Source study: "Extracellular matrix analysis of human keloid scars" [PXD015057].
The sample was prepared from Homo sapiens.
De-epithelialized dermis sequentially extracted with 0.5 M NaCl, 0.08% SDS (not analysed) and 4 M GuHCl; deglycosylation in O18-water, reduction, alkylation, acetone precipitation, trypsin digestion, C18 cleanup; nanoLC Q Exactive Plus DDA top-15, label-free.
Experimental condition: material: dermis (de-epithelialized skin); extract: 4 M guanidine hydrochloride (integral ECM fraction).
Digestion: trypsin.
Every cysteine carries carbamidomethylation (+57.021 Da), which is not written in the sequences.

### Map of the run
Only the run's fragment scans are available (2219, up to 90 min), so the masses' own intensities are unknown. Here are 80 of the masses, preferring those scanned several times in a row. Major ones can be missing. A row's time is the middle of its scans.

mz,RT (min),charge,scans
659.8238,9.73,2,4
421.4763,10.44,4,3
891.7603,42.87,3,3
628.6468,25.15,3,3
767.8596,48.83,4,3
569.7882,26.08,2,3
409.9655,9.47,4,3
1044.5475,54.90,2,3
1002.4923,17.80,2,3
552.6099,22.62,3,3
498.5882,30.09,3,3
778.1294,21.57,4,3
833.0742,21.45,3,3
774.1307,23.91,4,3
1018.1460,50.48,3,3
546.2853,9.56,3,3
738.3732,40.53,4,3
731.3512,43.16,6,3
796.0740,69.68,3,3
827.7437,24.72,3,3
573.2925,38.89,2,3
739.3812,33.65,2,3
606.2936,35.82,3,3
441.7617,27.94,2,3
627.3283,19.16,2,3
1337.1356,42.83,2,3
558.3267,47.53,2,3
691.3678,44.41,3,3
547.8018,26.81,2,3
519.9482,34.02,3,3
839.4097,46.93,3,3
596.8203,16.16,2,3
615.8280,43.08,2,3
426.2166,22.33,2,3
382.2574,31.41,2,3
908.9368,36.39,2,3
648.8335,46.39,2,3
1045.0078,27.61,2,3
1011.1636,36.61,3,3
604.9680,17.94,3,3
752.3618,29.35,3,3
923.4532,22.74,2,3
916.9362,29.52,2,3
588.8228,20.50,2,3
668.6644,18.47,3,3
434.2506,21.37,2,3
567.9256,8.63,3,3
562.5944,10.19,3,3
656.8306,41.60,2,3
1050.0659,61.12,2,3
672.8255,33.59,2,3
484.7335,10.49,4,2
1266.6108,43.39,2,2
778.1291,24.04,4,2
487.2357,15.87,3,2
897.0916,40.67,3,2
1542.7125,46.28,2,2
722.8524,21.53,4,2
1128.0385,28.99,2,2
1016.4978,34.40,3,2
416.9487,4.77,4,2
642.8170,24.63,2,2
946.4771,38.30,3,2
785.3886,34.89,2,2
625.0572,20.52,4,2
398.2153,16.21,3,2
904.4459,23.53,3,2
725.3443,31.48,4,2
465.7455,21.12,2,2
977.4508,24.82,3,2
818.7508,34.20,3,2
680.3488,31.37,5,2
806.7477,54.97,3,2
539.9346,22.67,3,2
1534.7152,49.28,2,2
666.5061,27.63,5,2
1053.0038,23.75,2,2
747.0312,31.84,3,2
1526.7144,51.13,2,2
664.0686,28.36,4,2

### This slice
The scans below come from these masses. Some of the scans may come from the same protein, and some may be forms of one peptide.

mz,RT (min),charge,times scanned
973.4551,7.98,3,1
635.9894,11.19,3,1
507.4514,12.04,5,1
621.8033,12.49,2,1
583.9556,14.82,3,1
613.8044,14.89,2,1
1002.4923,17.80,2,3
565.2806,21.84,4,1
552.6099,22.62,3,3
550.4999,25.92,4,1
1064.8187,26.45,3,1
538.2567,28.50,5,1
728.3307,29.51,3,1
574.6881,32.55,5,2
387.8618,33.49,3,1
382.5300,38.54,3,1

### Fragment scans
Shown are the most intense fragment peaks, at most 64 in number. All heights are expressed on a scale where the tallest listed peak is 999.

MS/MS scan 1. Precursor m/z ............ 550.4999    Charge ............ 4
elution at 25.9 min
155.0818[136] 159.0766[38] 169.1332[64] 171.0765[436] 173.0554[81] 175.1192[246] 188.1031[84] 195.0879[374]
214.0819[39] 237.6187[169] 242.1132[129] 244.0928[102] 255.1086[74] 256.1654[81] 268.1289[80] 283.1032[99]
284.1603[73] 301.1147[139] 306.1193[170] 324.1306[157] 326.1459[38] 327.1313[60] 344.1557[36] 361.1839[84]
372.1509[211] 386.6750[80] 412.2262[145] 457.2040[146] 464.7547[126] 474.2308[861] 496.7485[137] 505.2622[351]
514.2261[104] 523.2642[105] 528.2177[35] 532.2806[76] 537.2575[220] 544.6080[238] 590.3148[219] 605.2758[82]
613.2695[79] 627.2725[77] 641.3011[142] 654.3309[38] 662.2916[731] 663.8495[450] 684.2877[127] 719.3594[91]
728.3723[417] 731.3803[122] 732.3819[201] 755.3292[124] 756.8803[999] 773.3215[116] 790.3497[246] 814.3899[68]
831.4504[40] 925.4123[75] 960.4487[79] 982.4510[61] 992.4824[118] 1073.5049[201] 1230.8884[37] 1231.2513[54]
Interpretation: GDAGAP[+15.9949]GAP[+15.9949]GSQGAP[+15.9949]GLQGMP[+15.9949]GER 65%
Protein: Collagen alpha-1(I) chain (COL1A1, P02452), if the peptide is right
What each peak is:
173.0554 b2+
175.1192 y1+
237.6187 y4++
242.1132 GAP[+15.9949] internal
244.0928 b3+
283.1032 b4-H2O+
284.1603 P[+15.9949]GL internal
301.1147 b4+
344.1557 y3-NH3+
361.1839 y3+
372.1509 b5+
386.6750 y7-H2O++
457.2040 y4-NH3+
474.2308 y4+
514.2261 P[+15.9949]GSQGA internal
537.2575 y10++
605.2758 y5+
662.2916 y6+
773.3215 y7-NH3+
790.3497 y7+
960.4487 y9+
1073.5049 y10+

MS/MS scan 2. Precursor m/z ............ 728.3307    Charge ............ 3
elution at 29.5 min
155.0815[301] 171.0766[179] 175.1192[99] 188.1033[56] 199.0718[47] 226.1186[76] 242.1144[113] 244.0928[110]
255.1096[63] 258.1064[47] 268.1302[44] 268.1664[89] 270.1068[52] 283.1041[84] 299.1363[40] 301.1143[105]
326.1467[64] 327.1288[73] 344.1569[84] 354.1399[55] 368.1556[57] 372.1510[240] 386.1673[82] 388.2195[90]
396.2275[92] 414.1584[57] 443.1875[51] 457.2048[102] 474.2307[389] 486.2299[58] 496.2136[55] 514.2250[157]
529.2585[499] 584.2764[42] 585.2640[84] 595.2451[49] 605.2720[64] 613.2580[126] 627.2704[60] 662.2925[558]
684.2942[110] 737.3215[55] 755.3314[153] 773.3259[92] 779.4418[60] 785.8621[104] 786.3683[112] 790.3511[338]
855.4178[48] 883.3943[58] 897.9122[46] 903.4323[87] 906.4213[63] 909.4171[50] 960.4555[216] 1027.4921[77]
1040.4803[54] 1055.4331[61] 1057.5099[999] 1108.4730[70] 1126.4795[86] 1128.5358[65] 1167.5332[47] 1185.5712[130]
Interpretation: GDAGAP[+15.9949]GAP[+15.9949]GSQGAPGLQGMP[+15.9949]GER 70%
Protein: Collagen alpha-1(I) chain (COL1A1, P02452), if the peptide is right
What each peak is:
155.0815 PG internal
171.0766 P[+15.9949]G internal
175.1192 y1+
226.1186 GAP internal
242.1144 GAP[+15.9949] internal
244.0928 b3+
258.1064 P[+15.9949]GS internal
268.1664 PGL internal
283.1041 b4-H2O+
299.1363 GAP[+15.9949]G internal
301.1143 b4+
344.1569 y3-NH3+
354.1399 b5-H2O+
372.1510 b5+
386.1673 P[+15.9949]GSQ internal
396.2275 PGLQ internal
443.1875 P[+15.9949]GSQG internal
457.2048 y4-NH3+
474.2307 y4+
514.2250 P[+15.9949]GSQGA internal
529.2585 y10++
584.2764 y12-H2O++
585.2640 a8+
595.2451 b8-H2O+
605.2720 y5+
613.2580 b8+
662.2925 y6+
773.3259 y7-NH3+
785.8621 y16++
786.3683 y16++ isotope
790.3511 y7+
897.9122 y19-NH3++
903.4323 y8+
906.4213 y19++
960.4555 y9+
1040.4803 y10-NH3+
1055.4331 b13+
1057.5099 y10+
1108.4730 b14-H2O+
1126.4795 b14+
1185.5712 y12+

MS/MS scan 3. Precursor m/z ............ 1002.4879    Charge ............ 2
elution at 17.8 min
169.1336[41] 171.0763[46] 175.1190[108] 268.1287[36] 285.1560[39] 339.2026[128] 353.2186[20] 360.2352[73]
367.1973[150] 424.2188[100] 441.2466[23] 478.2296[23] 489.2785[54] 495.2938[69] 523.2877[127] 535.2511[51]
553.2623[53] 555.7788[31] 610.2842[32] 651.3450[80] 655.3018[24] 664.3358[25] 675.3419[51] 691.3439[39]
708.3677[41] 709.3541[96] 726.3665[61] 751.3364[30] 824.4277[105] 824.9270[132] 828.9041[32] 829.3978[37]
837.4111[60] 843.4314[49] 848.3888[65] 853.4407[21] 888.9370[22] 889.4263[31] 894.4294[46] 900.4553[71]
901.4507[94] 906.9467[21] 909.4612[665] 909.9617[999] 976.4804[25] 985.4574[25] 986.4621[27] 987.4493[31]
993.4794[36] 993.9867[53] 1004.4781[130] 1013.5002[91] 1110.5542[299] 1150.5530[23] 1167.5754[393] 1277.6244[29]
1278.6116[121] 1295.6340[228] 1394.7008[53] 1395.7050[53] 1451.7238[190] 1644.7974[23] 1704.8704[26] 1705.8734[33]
Interpretation: GEP[+15.9949]GPVGVQGPP[+15.9949]GPAGEEGKR 40%
Protein: Collagen alpha-1(I) chain (COL1A1, P02452), if the peptide is right
What each peak is:
171.0763 P[+15.9949]G internal
175.1190 y1+
268.1287 P[+15.9949]GP internal
285.1560 GVQ internal
353.2186 PVGV internal
360.2352 y3+
367.1973 P[+15.9949]GPV internal
424.2188 P[+15.9949]GPVG internal
489.2785 y4+
523.2877 P[+15.9949]GPVGV internal
535.2511 b6-H2O+
553.2623 b6+
555.7788 y11++
610.2842 b7+
675.3419 y6+
691.3439 b8-H2O+
709.3541 b8+
726.3665 y15++
824.4277 y17++
824.9270 y17++ isotope
837.4111 b9+
843.4314 y8+
894.4294 b10+
900.4553 y9+
909.4612 y19++
909.9617 y19++ isotope
993.4794 precursor-H2O++
993.9867 precursor-NH3++
1013.5002 y10+
1110.5542 y11+
1150.5530 y12-NH3+
1167.5754 y12+
1277.6244 y13-H2O+
1278.6116 y13-NH3+
1295.6340 y13+
1394.7008 y14+
1395.7050 y14+ isotope
1451.7238 y15+
1704.8704 y18+
1705.8734 y18+ isotope

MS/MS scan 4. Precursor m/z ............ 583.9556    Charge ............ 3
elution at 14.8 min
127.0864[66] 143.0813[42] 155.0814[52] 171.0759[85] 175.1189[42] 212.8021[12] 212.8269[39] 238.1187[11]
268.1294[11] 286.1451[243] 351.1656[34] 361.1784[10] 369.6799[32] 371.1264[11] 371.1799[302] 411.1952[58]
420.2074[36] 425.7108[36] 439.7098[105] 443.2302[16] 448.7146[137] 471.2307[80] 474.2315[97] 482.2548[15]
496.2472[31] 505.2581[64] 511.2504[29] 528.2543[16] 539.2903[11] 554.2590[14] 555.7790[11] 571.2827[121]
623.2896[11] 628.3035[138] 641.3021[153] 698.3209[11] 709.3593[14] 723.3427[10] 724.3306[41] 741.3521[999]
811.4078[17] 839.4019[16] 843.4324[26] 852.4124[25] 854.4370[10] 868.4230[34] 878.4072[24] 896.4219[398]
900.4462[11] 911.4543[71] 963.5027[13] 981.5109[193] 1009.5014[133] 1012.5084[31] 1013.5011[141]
Interpretation: GARGEP[+15.9949]GPTGLP[+15.9949]GPP[+15.9949]GER 75%
Protein: Collagen alpha-1(I) chain (COL1A1, P02452), if the peptide is right
What each peak is:
127.0864 GP-CO internal
143.0813 P[+15.9949]G-CO internal
155.0814 GP internal
171.0759 P[+15.9949]G internal
175.1189 y1+
268.1294 P[+15.9949]GP internal
286.1451 y5++
361.1784 y3+
369.6799 b8++
371.1799 y7++
411.1952 b9-H2O++
420.2074 b9++
439.7098 b10-H2O++
448.7146 b10++
471.2307 b5+
474.2315 y4+
496.2472 b11-H2O++
505.2581 b11++
554.2590 y5-NH3+
571.2827 y5+
623.2896 b7-H2O+
628.3035 y6+
641.3021 b7+
723.3427 y7-H2O+
724.3306 y7-NH3+
741.3521 y7+
811.4078 y16++
839.4019 b9+
854.4370 y8+
868.4230 a10+
878.4072 b10-H2O+
896.4219 b10+
911.4543 y9+
981.5109 a11+
1009.5014 b11+
1012.5084 y10+

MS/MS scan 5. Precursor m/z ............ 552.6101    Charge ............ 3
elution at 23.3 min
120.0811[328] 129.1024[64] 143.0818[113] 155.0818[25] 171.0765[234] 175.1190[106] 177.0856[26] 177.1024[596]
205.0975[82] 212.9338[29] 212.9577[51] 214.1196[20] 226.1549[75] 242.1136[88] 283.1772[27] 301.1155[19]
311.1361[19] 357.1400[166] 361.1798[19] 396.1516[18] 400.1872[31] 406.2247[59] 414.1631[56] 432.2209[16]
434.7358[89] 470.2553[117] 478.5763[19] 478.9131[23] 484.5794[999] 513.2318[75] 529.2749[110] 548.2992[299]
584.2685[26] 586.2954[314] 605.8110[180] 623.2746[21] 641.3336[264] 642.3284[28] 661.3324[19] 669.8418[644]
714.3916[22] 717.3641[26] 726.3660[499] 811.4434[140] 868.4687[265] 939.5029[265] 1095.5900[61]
Interpretation: GFP[+15.9949]GADGVAGPKGPAGER 90%
Protein: Collagen alpha-1(I) chain (COL1A1, P02452)
What each peak is:
120.0811 F immonium
143.0818 P[+15.9949]G-CO internal
155.0818 GP internal
171.0765 P[+15.9949]G internal
175.1190 y1+
177.1024 a2+
205.0975 b2+
226.1549 PK internal
242.1136 P[+15.9949]GA internal
283.1772 GPK internal
301.1155 GADG internal
357.1400 P[+15.9949]GAD internal
361.1798 y3+
406.2247 y8++
414.1631 P[+15.9949]GADG internal
432.2209 y4+
434.7358 y9++
470.2553 y10++
484.5794 y16+++
513.2318 P[+15.9949]GADGV internal
529.2749 y5+
548.2992 y12++
586.2954 y6+
605.8110 y13++
641.3336 y14++
661.3324 y15-NH3++
669.8418 y15++
714.3916 y7+
717.3641 y16-H2O++
726.3660 y16++
811.4434 y8+
868.4687 y9+
939.5029 y10+
1095.5900 y12+

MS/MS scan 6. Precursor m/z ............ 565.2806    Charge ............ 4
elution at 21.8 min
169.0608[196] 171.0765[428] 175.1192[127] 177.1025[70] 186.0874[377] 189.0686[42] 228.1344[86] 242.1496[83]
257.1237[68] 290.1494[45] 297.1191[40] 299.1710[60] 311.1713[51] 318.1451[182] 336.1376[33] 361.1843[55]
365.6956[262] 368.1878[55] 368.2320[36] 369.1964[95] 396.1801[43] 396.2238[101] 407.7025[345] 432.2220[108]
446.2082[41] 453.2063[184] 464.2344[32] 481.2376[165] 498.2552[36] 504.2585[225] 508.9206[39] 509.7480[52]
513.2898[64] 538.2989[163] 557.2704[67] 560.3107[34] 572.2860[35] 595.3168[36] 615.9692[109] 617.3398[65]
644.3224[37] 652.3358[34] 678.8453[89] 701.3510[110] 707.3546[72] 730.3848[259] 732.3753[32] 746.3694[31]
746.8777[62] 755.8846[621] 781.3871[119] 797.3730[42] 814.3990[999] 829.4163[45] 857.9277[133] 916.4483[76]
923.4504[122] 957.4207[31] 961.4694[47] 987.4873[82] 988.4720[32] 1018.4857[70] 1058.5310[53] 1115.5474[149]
Interpretation: GQAGVMGFPGP[+15.9949]KGAAGEP[+15.9949]GKAGER 60% or GQAGVMGFP[+15.9949]GPKGAAGEP[+15.9949]GKAGER 10%
Protein: Collagen alpha-1(I) chain (COL1A1, P02452), if the peptide is right
What each peak is (first sequence):
169.0608 b2-NH3+
171.0765 GP[+15.9949] internal
175.1192 y1+
186.0874 b2+
189.0686 MG internal
228.1344 AGV internal
242.1496 P[+15.9949]K internal
257.1237 b3+
297.1191 b4-NH3+
299.1710 GP[+15.9949]K internal
336.1376 MGF internal
361.1843 y3+
365.6956 y7++
396.2238 PGP[+15.9949]K internal
432.2220 y4+
504.2585 y16+++
560.3107 y5+
572.2860 b12++
615.9692 y19+++
617.3398 y6+
678.8453 y14++
707.3546 y15++
730.3848 y7+
746.8777 y16-H2O++
755.8846 y16++
829.4163 y17++
857.9277 y18++
916.4483 y9+
923.4504 y19++
987.4873 y10+
1058.5310 y11+
1115.5474 y12+

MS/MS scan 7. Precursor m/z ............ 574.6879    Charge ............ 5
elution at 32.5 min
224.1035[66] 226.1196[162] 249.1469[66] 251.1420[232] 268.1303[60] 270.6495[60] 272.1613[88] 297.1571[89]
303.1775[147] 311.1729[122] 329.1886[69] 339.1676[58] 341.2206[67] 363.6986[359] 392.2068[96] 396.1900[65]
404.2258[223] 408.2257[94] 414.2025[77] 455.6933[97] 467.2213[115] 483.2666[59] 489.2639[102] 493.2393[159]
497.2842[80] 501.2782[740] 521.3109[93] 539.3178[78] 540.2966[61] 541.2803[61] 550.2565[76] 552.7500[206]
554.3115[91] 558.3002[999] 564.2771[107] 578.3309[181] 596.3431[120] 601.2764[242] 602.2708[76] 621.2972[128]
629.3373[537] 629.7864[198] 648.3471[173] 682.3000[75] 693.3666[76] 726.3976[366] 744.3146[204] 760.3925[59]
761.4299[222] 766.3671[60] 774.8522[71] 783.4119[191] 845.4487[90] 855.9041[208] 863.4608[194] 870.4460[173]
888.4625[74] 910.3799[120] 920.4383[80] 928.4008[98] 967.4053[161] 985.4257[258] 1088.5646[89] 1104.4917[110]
Interpretation: GLTGPIGPP[+15.9949]GPAGAP[+15.9949]GDKGESGPSGPAGPTGAR 30% or GLTGPIGPP[+15.9949]GPAGAPGDKGESGP[+15.9949]SGPAGPTGAR 5%
Protein: Collagen alpha-1(I) chain (COL1A1, P02452), if the peptide is right
What each peak is (first sequence):
226.1196 GPA internal
251.1420 y5++
268.1303 GPP[+15.9949] internal
270.6495 y6-H2O++
272.1613 b3+
297.1571 PAGA internal
303.1775 y3+
311.1729 b4-H2O+
339.1676 P[+15.9949]GPA internal
363.6986 y8++
392.2068 y9++
396.1900 P[+15.9949]GPAG internal
404.2258 y4+
408.2257 b5-H2O+
483.2666 y5-H2O+
493.2393 PP[+15.9949]GPAG internal
501.2782 y5+
521.3109 b6-H2O+
539.3178 b6+
540.2966 y6-H2O+
541.2803 y6-NH3+
558.3002 y6+
578.3309 b7-H2O+
596.3431 b7+
629.3373 y7+
726.3976 y8+
783.4119 y9+
845.4487 b10-H2O+
855.9041 y19++
863.4608 b10+
870.4460 y10+
1088.5646 b13+

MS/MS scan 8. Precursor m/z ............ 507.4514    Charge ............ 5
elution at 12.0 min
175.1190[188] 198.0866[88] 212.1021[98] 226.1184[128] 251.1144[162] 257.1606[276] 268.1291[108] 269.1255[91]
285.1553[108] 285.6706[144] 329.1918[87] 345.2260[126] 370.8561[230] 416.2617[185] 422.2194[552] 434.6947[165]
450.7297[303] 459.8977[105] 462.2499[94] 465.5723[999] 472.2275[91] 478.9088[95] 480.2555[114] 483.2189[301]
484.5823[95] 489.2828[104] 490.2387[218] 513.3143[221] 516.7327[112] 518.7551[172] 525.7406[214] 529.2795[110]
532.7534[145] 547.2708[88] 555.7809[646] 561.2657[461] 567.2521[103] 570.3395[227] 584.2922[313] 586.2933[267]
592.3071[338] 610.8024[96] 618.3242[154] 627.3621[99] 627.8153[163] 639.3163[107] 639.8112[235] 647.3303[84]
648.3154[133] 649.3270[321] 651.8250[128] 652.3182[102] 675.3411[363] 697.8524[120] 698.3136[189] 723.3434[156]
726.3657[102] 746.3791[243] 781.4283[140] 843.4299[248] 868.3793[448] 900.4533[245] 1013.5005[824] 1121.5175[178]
Interpretation: GDTGAKGEP[+15.9949]GPVGVQGPP[+15.9949]GPAGEEGKR 70%
Protein: Collagen alpha-1(I) chain (COL1A1, P02452), if the peptide is right
What each peak is:
175.1190 y1+
226.1184 GPA internal
257.1606 GAK internal
268.1291 P[+15.9949]GP internal
285.1553 GVQ internal
370.8561 y11+++
422.2194 y8++
434.6947 b10-H2O++
450.7297 y9++
465.5723 y14+++
483.2189 b11-H2O++
484.5823 y15+++
489.2828 y4+
532.7534 b12-H2O++
547.2708 y11-NH3++
555.7809 y11++
561.2657 b13-H2O++
584.2922 y12++
610.8024 b14-H2O++
618.3242 y5+
639.3163 y13-H2O++
639.8112 y13-NH3++
648.3154 y13++
675.3411 y6+
697.8524 y14++
698.3136 b8-H2O+
726.3657 y15++
746.3791 y7+
843.4299 y8+
868.3793 b10-H2O+
900.4533 y9+
1013.5005 y10+
1121.5175 b13-H2O+

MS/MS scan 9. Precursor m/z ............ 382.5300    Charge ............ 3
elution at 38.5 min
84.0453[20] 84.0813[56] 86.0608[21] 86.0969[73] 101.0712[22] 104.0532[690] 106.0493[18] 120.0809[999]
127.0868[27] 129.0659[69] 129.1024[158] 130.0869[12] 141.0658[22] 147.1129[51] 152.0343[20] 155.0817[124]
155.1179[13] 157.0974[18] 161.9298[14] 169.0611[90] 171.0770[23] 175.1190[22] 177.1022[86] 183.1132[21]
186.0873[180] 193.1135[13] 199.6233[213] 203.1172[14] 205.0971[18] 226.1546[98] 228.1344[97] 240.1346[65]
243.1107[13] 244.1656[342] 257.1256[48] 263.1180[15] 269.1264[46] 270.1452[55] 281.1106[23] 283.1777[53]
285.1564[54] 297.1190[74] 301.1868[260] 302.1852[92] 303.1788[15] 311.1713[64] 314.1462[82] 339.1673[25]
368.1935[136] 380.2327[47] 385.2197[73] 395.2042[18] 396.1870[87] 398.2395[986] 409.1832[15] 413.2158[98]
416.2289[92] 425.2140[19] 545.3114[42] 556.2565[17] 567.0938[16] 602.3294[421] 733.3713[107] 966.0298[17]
Interpretation: GQAGVMGFPGPK 99%
Protein: Collagen alpha-1(I) chain (COL1A1, P02452)
What each peak is:
84.0453 Q-NH3 immonium
84.0813 K-NH3 immonium
101.0712 Q immonium
104.0532 M immonium
120.0809 F immonium
127.0868 PG-CO internal
129.0659 AG internal
129.1024 y1-H2O+
130.0869 y1-NH3+
147.1129 y1+
155.0817 PG internal
157.0974 GV internal
169.0611 b2-NH3+
177.1022 GF-CO internal
186.0873 b2+
199.6233 y4++
205.0971 GF internal
226.1546 y2-H2O+
228.1344 AGV internal
244.1656 y2+
257.1256 b3+
283.1777 y3-H2O+
297.1190 b4-NH3+
301.1868 y3+
314.1462 b4+
385.2197 a5+
395.2042 b5-H2O+
396.1870 b5-NH3+
398.2395 y4+
413.2158 b5+
545.3114 y5+
602.3294 y6+
733.3713 y7+

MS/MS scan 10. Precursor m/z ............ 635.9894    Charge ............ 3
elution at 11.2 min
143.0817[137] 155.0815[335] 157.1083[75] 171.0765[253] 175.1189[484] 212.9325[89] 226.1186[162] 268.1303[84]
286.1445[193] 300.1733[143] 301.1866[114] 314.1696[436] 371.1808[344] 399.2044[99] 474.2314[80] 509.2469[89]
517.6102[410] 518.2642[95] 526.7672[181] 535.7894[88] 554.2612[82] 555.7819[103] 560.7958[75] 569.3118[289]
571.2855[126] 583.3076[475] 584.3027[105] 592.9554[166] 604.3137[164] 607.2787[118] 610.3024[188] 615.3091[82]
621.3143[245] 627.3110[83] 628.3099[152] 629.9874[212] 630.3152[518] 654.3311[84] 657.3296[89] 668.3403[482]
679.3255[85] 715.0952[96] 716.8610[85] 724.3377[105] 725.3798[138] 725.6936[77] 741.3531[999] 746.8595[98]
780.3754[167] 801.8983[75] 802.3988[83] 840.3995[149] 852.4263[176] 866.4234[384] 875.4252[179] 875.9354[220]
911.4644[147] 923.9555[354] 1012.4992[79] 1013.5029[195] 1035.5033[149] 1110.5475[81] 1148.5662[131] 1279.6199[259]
Interpretation: RGARGEP[+15.9949]GPTGLP[+15.9949]GPP[+15.9949]GER 70%
Protein: Collagen alpha-1(I) chain (COL1A1, P02452), if the peptide is right
What each peak is:
143.0817 P[+15.9949]G-CO internal
155.0815 GP internal
157.1083 y1-H2O+
171.0765 P[+15.9949]G internal
175.1189 y1+
268.1303 P[+15.9949]GP internal
286.1445 y5++
314.1696 b6++
371.1808 y7++
399.2044 b8++
474.2314 y4+
526.7672 b11++
554.2612 y5-NH3+
571.2855 y5+
583.3076 b12++
610.3024 b6-NH3+
628.3099 y6+
629.9874 precursor-H2O+++
630.3152 precursor-NH3+++
668.3403 b14++
716.8610 b15++
724.3377 y7-NH3+
741.3531 y7+
780.3754 b8-NH3+
801.8983 b17++
802.3988 y16-H2O++
866.4234 b18++
875.4252 y18++
911.4644 y9+
1012.4992 y10+
1035.5033 b11-NH3+
1148.5662 b12-NH3+
1279.6199 y13+

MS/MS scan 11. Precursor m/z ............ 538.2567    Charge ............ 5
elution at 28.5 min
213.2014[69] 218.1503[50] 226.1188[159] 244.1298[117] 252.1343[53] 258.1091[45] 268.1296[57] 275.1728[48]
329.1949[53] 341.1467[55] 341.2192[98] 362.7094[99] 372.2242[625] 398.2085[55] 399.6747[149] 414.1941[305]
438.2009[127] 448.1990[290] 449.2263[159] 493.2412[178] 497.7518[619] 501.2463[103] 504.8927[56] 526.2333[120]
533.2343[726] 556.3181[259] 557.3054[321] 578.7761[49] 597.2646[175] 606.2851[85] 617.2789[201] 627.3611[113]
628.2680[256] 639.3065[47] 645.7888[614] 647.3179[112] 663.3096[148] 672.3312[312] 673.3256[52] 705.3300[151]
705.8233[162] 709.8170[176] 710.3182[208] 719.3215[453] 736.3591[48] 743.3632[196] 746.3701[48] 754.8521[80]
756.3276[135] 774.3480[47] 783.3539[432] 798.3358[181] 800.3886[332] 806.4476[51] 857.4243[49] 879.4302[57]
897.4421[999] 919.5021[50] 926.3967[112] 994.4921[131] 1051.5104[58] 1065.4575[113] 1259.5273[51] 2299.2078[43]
Interpretation: GAP[+15.9949]GDRGEP[+15.9949]GPP[+15.9949]GPAGFAGPPGADGQPGAK 55%
Protein: Collagen alpha-1(I) chain (COL1A1, P02452), if the peptide is right
What each peak is:
218.1503 y2+
226.1188 QP internal
252.1343 GPP internal
268.1296 P[+15.9949]GP internal
275.1728 y3+
341.1467 PGAD internal
372.2242 y4+
438.2009 P[+15.9949]GPP[+15.9949]G internal
449.2263 y10++
493.2412 PP[+15.9949]GPAG internal
497.7518 y11++
501.2463 PAGFAG internal
557.3054 y6+
597.2646 b13++
628.2680 P[+15.9949]GDRGE internal
645.7888 b14++
672.3312 y7+
709.8170 b16++
710.3182 b16++ isotope
743.3632 y8+
756.3276 b8+
774.3480 b17-H2O++
783.3539 b17++
800.3886 y9+
879.4302 y10-H2O+
897.4421 y10+
926.3967 b10+
994.4921 y11+
1051.5104 y12+

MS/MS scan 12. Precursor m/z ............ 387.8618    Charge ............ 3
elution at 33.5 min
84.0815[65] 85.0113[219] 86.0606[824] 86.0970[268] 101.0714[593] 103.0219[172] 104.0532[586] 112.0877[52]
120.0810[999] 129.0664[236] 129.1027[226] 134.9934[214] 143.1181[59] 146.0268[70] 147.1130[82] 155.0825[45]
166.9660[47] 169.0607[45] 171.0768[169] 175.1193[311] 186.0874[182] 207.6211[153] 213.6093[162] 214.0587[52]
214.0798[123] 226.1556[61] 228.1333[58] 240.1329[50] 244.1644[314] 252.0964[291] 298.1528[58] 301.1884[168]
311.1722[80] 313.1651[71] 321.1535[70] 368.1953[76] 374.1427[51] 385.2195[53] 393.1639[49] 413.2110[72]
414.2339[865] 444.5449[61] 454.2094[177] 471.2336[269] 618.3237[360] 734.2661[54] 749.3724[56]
Compared with scan 9, the neutral mass is about 16.00 Da heavier. Shared peaks include scan 9's b2+, b5+, y1+, y2+ and y3+. Shifted by that mass, divided by the ion's charge: scan 9's y4+ to 414.2339, y4++ to 207.6211, y6+ to 618.3237, y7+ to 749.3724.
Interpretation: GQAGVMGFP[+15.9949]GPK 90%
Protein: Collagen alpha-1(I) chain (COL1A1, P02452)
What each peak is:
84.0815 K-NH3 immonium
101.0714 Q immonium
104.0532 M immonium
120.0810 F immonium
129.0664 AG internal
129.1027 y1-H2O+
147.1130 y1+
155.0825 GP internal
169.0607 b2-NH3+
171.0768 P[+15.9949]G internal
186.0874 b2+
207.6211 y4++
226.1556 y2-H2O+
228.1333 AGV internal
244.1644 y2+
301.1884 y3+
385.2195 a5+
413.2110 b5+
414.2339 y4+
618.3237 y6+
749.3724 y7+

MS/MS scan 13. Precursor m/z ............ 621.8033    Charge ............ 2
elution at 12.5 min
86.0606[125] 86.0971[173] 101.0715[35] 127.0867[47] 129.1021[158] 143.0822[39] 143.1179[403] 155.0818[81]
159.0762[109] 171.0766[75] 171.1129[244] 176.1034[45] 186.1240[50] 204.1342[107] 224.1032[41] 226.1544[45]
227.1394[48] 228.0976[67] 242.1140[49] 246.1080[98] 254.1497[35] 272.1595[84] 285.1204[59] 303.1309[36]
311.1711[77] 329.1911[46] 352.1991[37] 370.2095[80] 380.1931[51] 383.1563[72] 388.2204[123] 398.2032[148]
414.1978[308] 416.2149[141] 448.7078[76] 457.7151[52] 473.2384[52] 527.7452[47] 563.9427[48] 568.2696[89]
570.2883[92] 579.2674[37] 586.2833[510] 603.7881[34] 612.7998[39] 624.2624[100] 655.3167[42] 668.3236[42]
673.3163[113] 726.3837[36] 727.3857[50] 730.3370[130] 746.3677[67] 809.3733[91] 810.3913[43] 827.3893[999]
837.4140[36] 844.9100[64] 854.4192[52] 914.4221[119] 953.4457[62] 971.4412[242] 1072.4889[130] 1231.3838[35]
Interpretation: GLTGSPGSP[+15.9949]GPDGK 75%
Protein: Collagen alpha-1(I) chain (COL1A1, P02452), if the peptide is right
What each peak is:
86.0971 L/I immonium
127.0867 PG-CO internal
129.1021 y1-H2O+
143.0822 P[+15.9949]G-CO internal
143.1179 a2+
155.0818 PG internal
159.0762 TG internal
171.0766 P[+15.9949]G internal
171.1129 b2+
186.1240 y2-H2O+
204.1342 y2+
224.1032 GSP-H2O internal
228.0976 TGS-H2O internal
242.1140 GSP internal
246.1080 TGS internal
254.1497 b3-H2O+
272.1595 b3+
311.1711 b4-H2O+
383.1563 P[+15.9949]GPD internal
388.2204 a5+
398.2032 b5-H2O+
414.1978 y9++
416.2149 b5+
448.7078 y10-H2O++
457.7151 y10++
473.2384 y5+
527.7452 y12-H2O++
568.2696 y6-H2O+
570.2883 b7+
586.2833 y6+
612.7998 precursor-H2O++
673.3163 y7+
730.3370 y8+
809.3733 b10-H2O+
827.3893 b10+
914.4221 y10+
971.4412 y11+
1072.4889 y12+

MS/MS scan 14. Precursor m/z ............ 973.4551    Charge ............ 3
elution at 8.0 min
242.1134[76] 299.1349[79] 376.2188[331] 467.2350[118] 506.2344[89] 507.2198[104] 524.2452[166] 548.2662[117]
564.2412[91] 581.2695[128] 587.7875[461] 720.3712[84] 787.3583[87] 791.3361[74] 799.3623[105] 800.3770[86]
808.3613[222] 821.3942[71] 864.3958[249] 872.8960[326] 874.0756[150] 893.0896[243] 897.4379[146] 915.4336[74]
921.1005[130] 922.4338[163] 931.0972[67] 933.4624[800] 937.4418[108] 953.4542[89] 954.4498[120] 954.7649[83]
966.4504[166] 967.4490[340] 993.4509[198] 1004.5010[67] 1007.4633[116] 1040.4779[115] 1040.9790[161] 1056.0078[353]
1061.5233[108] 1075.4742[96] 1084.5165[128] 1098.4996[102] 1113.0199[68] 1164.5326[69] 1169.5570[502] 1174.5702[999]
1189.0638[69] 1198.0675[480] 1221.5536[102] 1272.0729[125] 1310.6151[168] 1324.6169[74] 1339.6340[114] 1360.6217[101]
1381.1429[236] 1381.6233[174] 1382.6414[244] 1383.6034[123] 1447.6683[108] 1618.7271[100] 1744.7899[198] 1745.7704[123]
Interpretation: GPSGPQGP[+15.9949]GGPP[+15.9949]GPKGNSGEP[+15.9949]GAP[+15.9949]GSKGDTGAK 75%
Protein: Collagen alpha-1(I) chain (COL1A1, P02452), if the peptide is right
What each peak is:
242.1134 b3+
299.1349 b4+
376.2188 y4+
467.2350 y10++
506.2344 b6-H2O+
507.2198 b6-NH3+
524.2452 b6+
548.2662 y6+
564.2412 b7-NH3+
581.2695 b7+
587.7875 y13++
791.3361 b10-NH3+
799.3623 b19-H2O++
808.3613 b10+
872.8960 b20++
893.0896 y30+++
922.4338 y20++
933.4624 y10+
954.4498 y32+++
967.4490 precursor-H2O+++
993.4509 b23++
1004.5010 y11+
1040.9790 b24-H2O++
1056.0078 y23++
1061.5233 y12+
1075.4742 b13+
1084.5165 y24++
1113.0199 y25++
1169.5570 y26++
1174.5702 y13+
1189.0638 y27-H2O++
1198.0675 y27++
1272.0729 b29++
1310.6151 y29++
1339.6340 b16-H2O+
1360.6217 y15+
1382.6414 y31++
1447.6683 y16+
1618.7271 y18+
1744.7899 b20+

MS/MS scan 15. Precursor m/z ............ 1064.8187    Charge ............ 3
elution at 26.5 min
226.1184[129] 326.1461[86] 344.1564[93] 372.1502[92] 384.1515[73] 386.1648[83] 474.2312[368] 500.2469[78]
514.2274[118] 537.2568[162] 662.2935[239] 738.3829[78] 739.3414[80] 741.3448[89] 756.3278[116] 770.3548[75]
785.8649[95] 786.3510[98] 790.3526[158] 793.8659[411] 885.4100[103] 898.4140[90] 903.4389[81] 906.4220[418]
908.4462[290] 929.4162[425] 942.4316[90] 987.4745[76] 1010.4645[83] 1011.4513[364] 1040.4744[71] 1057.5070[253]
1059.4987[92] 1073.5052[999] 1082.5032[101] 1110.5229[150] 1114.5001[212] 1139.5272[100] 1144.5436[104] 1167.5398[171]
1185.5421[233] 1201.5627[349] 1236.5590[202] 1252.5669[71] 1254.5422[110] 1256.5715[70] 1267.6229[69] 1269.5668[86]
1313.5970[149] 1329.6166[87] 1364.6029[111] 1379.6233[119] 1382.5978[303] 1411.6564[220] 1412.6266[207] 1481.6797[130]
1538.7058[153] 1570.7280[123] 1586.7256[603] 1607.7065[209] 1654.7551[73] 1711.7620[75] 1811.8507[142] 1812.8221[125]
Interpretation: GANGAPGNDGAKGDAGAPGAP[+15.9949]GSQGAP[+15.9949]GLQGMP[+15.9949]GER 35%
Protein: Collagen alpha-1(I) chain (COL1A1, P02452), if the peptide is right
What each peak is:
226.1184 GAP internal
344.1564 y3-NH3+
384.1515 PGND internal
386.1648 P[+15.9949]GSQ internal
474.2312 y4+
514.2274 P[+15.9949]GSQGA internal
537.2568 y10++
662.2935 y6+
790.3526 y7+
793.8659 y16++
903.4389 y8+
906.4220 y19++
1010.4645 b12+
1073.5052 y10+
1144.5436 y11+
1201.5627 y12+
1329.6166 y13+
1411.6564 y31++
1586.7256 y16+
1811.8507 y19+

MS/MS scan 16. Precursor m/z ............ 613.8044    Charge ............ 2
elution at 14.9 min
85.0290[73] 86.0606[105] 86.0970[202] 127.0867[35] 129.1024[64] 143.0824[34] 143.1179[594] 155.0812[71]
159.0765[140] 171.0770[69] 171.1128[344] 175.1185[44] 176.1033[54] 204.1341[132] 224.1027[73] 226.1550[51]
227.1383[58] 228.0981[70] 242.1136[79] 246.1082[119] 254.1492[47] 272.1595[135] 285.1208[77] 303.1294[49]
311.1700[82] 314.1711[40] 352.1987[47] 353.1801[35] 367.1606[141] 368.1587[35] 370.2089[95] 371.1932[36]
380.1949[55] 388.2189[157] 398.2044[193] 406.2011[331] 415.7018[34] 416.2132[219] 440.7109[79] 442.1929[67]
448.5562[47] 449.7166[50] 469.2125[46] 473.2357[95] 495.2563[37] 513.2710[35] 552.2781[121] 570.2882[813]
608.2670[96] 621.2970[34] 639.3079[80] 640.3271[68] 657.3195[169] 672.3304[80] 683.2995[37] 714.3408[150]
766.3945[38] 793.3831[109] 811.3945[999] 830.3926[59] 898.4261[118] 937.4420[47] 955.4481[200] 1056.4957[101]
Interpretation: GLTGSPGSPGPDGK 99%
Protein: Collagen alpha-1(I) chain (COL1A1, P02452)
What each peak is:
86.0970 L/I immonium
127.0867 PG-CO internal
129.1024 y1-H2O+
143.1179 a2+
155.0812 PG internal
159.0765 TG internal
171.1128 b2+
204.1341 y2+
224.1027 GSP-H2O internal
228.0981 TGS-H2O internal
242.1136 GSP internal
246.1082 TGS internal
254.1492 b3-H2O+
272.1595 b3+
311.1700 b4-H2O+
367.1606 PGPD internal
388.2189 a5+
398.2044 b5-H2O+
406.2011 y9++
416.2132 b5+
440.7109 y10-H2O++
449.7166 y10++
473.2357 y5+
495.2563 b6-H2O+
513.2710 b6+
552.2781 b7-H2O+
570.2882 b7+
639.3079 b8-H2O+
657.3195 b8+
714.3408 y8+
793.3831 b10-H2O+
811.3945 b10+
898.4261 y10+
937.4420 y11-H2O+
955.4481 y11+
1056.4957 y12+

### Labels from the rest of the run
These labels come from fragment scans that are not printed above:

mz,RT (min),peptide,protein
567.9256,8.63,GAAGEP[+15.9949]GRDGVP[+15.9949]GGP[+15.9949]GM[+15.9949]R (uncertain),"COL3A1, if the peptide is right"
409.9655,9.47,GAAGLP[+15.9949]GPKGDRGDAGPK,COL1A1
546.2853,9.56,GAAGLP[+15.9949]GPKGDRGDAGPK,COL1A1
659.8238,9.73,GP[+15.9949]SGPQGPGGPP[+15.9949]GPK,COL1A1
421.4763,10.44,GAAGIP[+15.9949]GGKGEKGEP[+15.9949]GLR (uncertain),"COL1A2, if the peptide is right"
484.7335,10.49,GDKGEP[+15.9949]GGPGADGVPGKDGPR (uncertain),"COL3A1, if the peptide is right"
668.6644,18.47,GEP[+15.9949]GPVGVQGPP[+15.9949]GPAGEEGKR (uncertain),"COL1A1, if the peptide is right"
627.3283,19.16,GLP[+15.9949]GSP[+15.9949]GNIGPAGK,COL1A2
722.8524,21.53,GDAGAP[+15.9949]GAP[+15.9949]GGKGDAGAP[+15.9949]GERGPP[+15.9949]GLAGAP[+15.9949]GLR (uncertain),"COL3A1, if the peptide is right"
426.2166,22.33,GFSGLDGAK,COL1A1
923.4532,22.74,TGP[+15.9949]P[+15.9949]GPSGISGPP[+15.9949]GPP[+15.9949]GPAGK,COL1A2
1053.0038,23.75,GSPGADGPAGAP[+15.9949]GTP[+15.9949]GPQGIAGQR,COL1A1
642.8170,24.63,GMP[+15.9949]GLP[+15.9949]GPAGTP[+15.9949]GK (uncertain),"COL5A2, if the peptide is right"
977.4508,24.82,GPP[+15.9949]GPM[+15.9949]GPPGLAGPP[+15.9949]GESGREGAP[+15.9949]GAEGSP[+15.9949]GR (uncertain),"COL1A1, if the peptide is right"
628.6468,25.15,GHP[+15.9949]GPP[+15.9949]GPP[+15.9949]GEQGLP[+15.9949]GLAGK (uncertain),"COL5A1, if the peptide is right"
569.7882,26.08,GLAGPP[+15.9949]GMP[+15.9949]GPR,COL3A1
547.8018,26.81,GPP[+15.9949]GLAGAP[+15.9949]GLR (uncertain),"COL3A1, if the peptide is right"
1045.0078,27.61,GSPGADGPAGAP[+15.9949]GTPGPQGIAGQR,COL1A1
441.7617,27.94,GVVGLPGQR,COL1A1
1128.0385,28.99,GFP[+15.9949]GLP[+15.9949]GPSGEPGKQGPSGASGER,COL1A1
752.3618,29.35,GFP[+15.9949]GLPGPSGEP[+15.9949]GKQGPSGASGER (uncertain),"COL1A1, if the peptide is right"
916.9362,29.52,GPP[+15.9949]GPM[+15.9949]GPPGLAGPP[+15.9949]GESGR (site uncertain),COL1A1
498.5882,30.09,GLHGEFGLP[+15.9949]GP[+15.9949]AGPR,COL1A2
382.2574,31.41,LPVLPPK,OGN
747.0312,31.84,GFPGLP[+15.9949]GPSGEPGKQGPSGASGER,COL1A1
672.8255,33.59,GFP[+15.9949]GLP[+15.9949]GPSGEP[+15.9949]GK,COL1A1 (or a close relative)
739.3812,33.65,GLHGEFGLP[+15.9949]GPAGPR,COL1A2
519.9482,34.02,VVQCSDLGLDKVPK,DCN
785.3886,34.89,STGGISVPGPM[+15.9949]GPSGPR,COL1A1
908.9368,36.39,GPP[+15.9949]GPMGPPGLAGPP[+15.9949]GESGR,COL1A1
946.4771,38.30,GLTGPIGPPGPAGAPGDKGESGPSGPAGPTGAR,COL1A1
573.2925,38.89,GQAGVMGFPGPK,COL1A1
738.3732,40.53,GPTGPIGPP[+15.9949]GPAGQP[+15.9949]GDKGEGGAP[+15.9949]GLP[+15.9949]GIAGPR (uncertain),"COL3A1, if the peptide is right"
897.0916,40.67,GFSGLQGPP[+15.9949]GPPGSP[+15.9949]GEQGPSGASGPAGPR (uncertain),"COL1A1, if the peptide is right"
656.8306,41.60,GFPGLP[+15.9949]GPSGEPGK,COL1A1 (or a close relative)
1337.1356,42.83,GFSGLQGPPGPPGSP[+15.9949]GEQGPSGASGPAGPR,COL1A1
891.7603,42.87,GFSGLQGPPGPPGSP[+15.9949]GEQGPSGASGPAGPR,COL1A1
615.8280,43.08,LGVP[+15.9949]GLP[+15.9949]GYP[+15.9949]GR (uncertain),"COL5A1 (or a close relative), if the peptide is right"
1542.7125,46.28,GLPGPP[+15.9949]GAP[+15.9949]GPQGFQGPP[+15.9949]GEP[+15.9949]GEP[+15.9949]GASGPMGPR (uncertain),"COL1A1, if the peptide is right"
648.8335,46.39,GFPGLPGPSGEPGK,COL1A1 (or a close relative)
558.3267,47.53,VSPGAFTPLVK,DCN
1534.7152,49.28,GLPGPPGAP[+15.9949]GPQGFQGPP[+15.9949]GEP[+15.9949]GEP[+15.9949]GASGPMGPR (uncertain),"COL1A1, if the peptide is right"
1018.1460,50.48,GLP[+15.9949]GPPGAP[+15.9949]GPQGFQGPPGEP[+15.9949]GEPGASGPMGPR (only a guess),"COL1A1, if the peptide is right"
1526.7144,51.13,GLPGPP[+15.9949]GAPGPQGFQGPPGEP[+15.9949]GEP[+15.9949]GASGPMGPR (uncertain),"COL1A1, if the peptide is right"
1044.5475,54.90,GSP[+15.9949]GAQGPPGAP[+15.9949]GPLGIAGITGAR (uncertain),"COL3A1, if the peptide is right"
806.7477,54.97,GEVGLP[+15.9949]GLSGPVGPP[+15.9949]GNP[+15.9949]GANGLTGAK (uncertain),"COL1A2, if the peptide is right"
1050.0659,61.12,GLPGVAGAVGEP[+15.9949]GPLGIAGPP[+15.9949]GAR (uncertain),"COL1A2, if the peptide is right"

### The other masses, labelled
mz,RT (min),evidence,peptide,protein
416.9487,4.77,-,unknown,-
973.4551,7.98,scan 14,GPSGPQGP[+15.9949]GGPP[+15.9949]GPKGNSGEP[+15.9949]GAP[+15.9949]GSKGDTGAK (uncertain),"COL1A1, if the peptide is right"
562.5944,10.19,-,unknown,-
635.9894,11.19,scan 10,RGARGEP[+15.9949]GPTGLP[+15.9949]GPP[+15.9949]GER (uncertain),"COL1A1, if the peptide is right"
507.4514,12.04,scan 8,GDTGAKGEP[+15.9949]GPVGVQGPP[+15.9949]GPAGEEGKR (uncertain),"COL1A1, if the peptide is right"
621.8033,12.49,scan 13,GLTGSPGSP[+15.9949]GPDGK (uncertain),"COL1A1, if the peptide is right"
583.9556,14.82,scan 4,GARGEP[+15.9949]GPTGLP[+15.9949]GPP[+15.9949]GER (uncertain),"COL1A1, if the peptide is right"
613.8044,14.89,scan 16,GLTGSPGSPGPDGK,COL1A1
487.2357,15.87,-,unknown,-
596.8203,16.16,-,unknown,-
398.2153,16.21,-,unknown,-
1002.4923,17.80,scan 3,GEP[+15.9949]GPVGVQGPP[+15.9949]GPAGEEGKR (only a guess),"COL1A1, if the peptide is right"
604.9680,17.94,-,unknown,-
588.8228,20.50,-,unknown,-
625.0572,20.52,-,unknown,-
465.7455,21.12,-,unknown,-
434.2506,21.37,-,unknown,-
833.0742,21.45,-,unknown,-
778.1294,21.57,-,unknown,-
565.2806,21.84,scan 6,GQAGVMGFPGP[+15.9949]KGAAGEP[+15.9949]GKAGER (uncertain),"COL1A1, if the peptide is right"
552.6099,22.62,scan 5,GFP[+15.9949]GADGVAGPKGPAGER,COL1A1
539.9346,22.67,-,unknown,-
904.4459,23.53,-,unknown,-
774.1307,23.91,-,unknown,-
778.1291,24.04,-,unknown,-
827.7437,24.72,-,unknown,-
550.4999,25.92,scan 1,GDAGAP[+15.9949]GAP[+15.9949]GSQGAP[+15.9949]GLQGMP[+15.9949]GER (uncertain),"COL1A1, if the peptide is right"
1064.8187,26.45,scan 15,GANGAPGNDGAKGDAGAPGAP[+15.9949]GSQGAP[+15.9949]GLQGMP[+15.9949]GER (only a guess),"COL1A1, if the peptide is right"
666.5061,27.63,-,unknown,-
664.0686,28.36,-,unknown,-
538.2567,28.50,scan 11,GAP[+15.9949]GDRGEP[+15.9949]GPP[+15.9949]GPAGFAGPPGADGQPGAK (uncertain),"COL1A1, if the peptide is right"
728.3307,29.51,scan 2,GDAGAP[+15.9949]GAP[+15.9949]GSQGAPGLQGMP[+15.9949]GER (uncertain),"COL1A1, if the peptide is right"
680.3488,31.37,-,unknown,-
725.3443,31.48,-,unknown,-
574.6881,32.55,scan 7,GLTGPIGPP[+15.9949]GPAGAP[+15.9949]GDKGESGPSGPAGPTGAR (only a guess),"COL1A1, if the peptide is right"
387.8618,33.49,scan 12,GQAGVMGFP[+15.9949]GPK,COL1A1
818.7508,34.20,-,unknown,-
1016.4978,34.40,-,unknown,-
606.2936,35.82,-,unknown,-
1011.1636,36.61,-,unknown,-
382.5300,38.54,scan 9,GQAGVMGFPGPK,COL1A1
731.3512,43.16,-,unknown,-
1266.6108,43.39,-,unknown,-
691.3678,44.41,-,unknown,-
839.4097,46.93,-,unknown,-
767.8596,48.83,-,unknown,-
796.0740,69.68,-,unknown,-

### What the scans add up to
- Scans 5, 9, 12 and 16: 3 peptides of Collagen alpha-1(I) chain (COL1A1, P02452). These scans cover residues 494-511, 539-552 and 575-586 of its 1464 residues. Scans 1, 2, 3, 4, 6, 7, 8, 10, 11, 13, 14 and 15 may belong here too.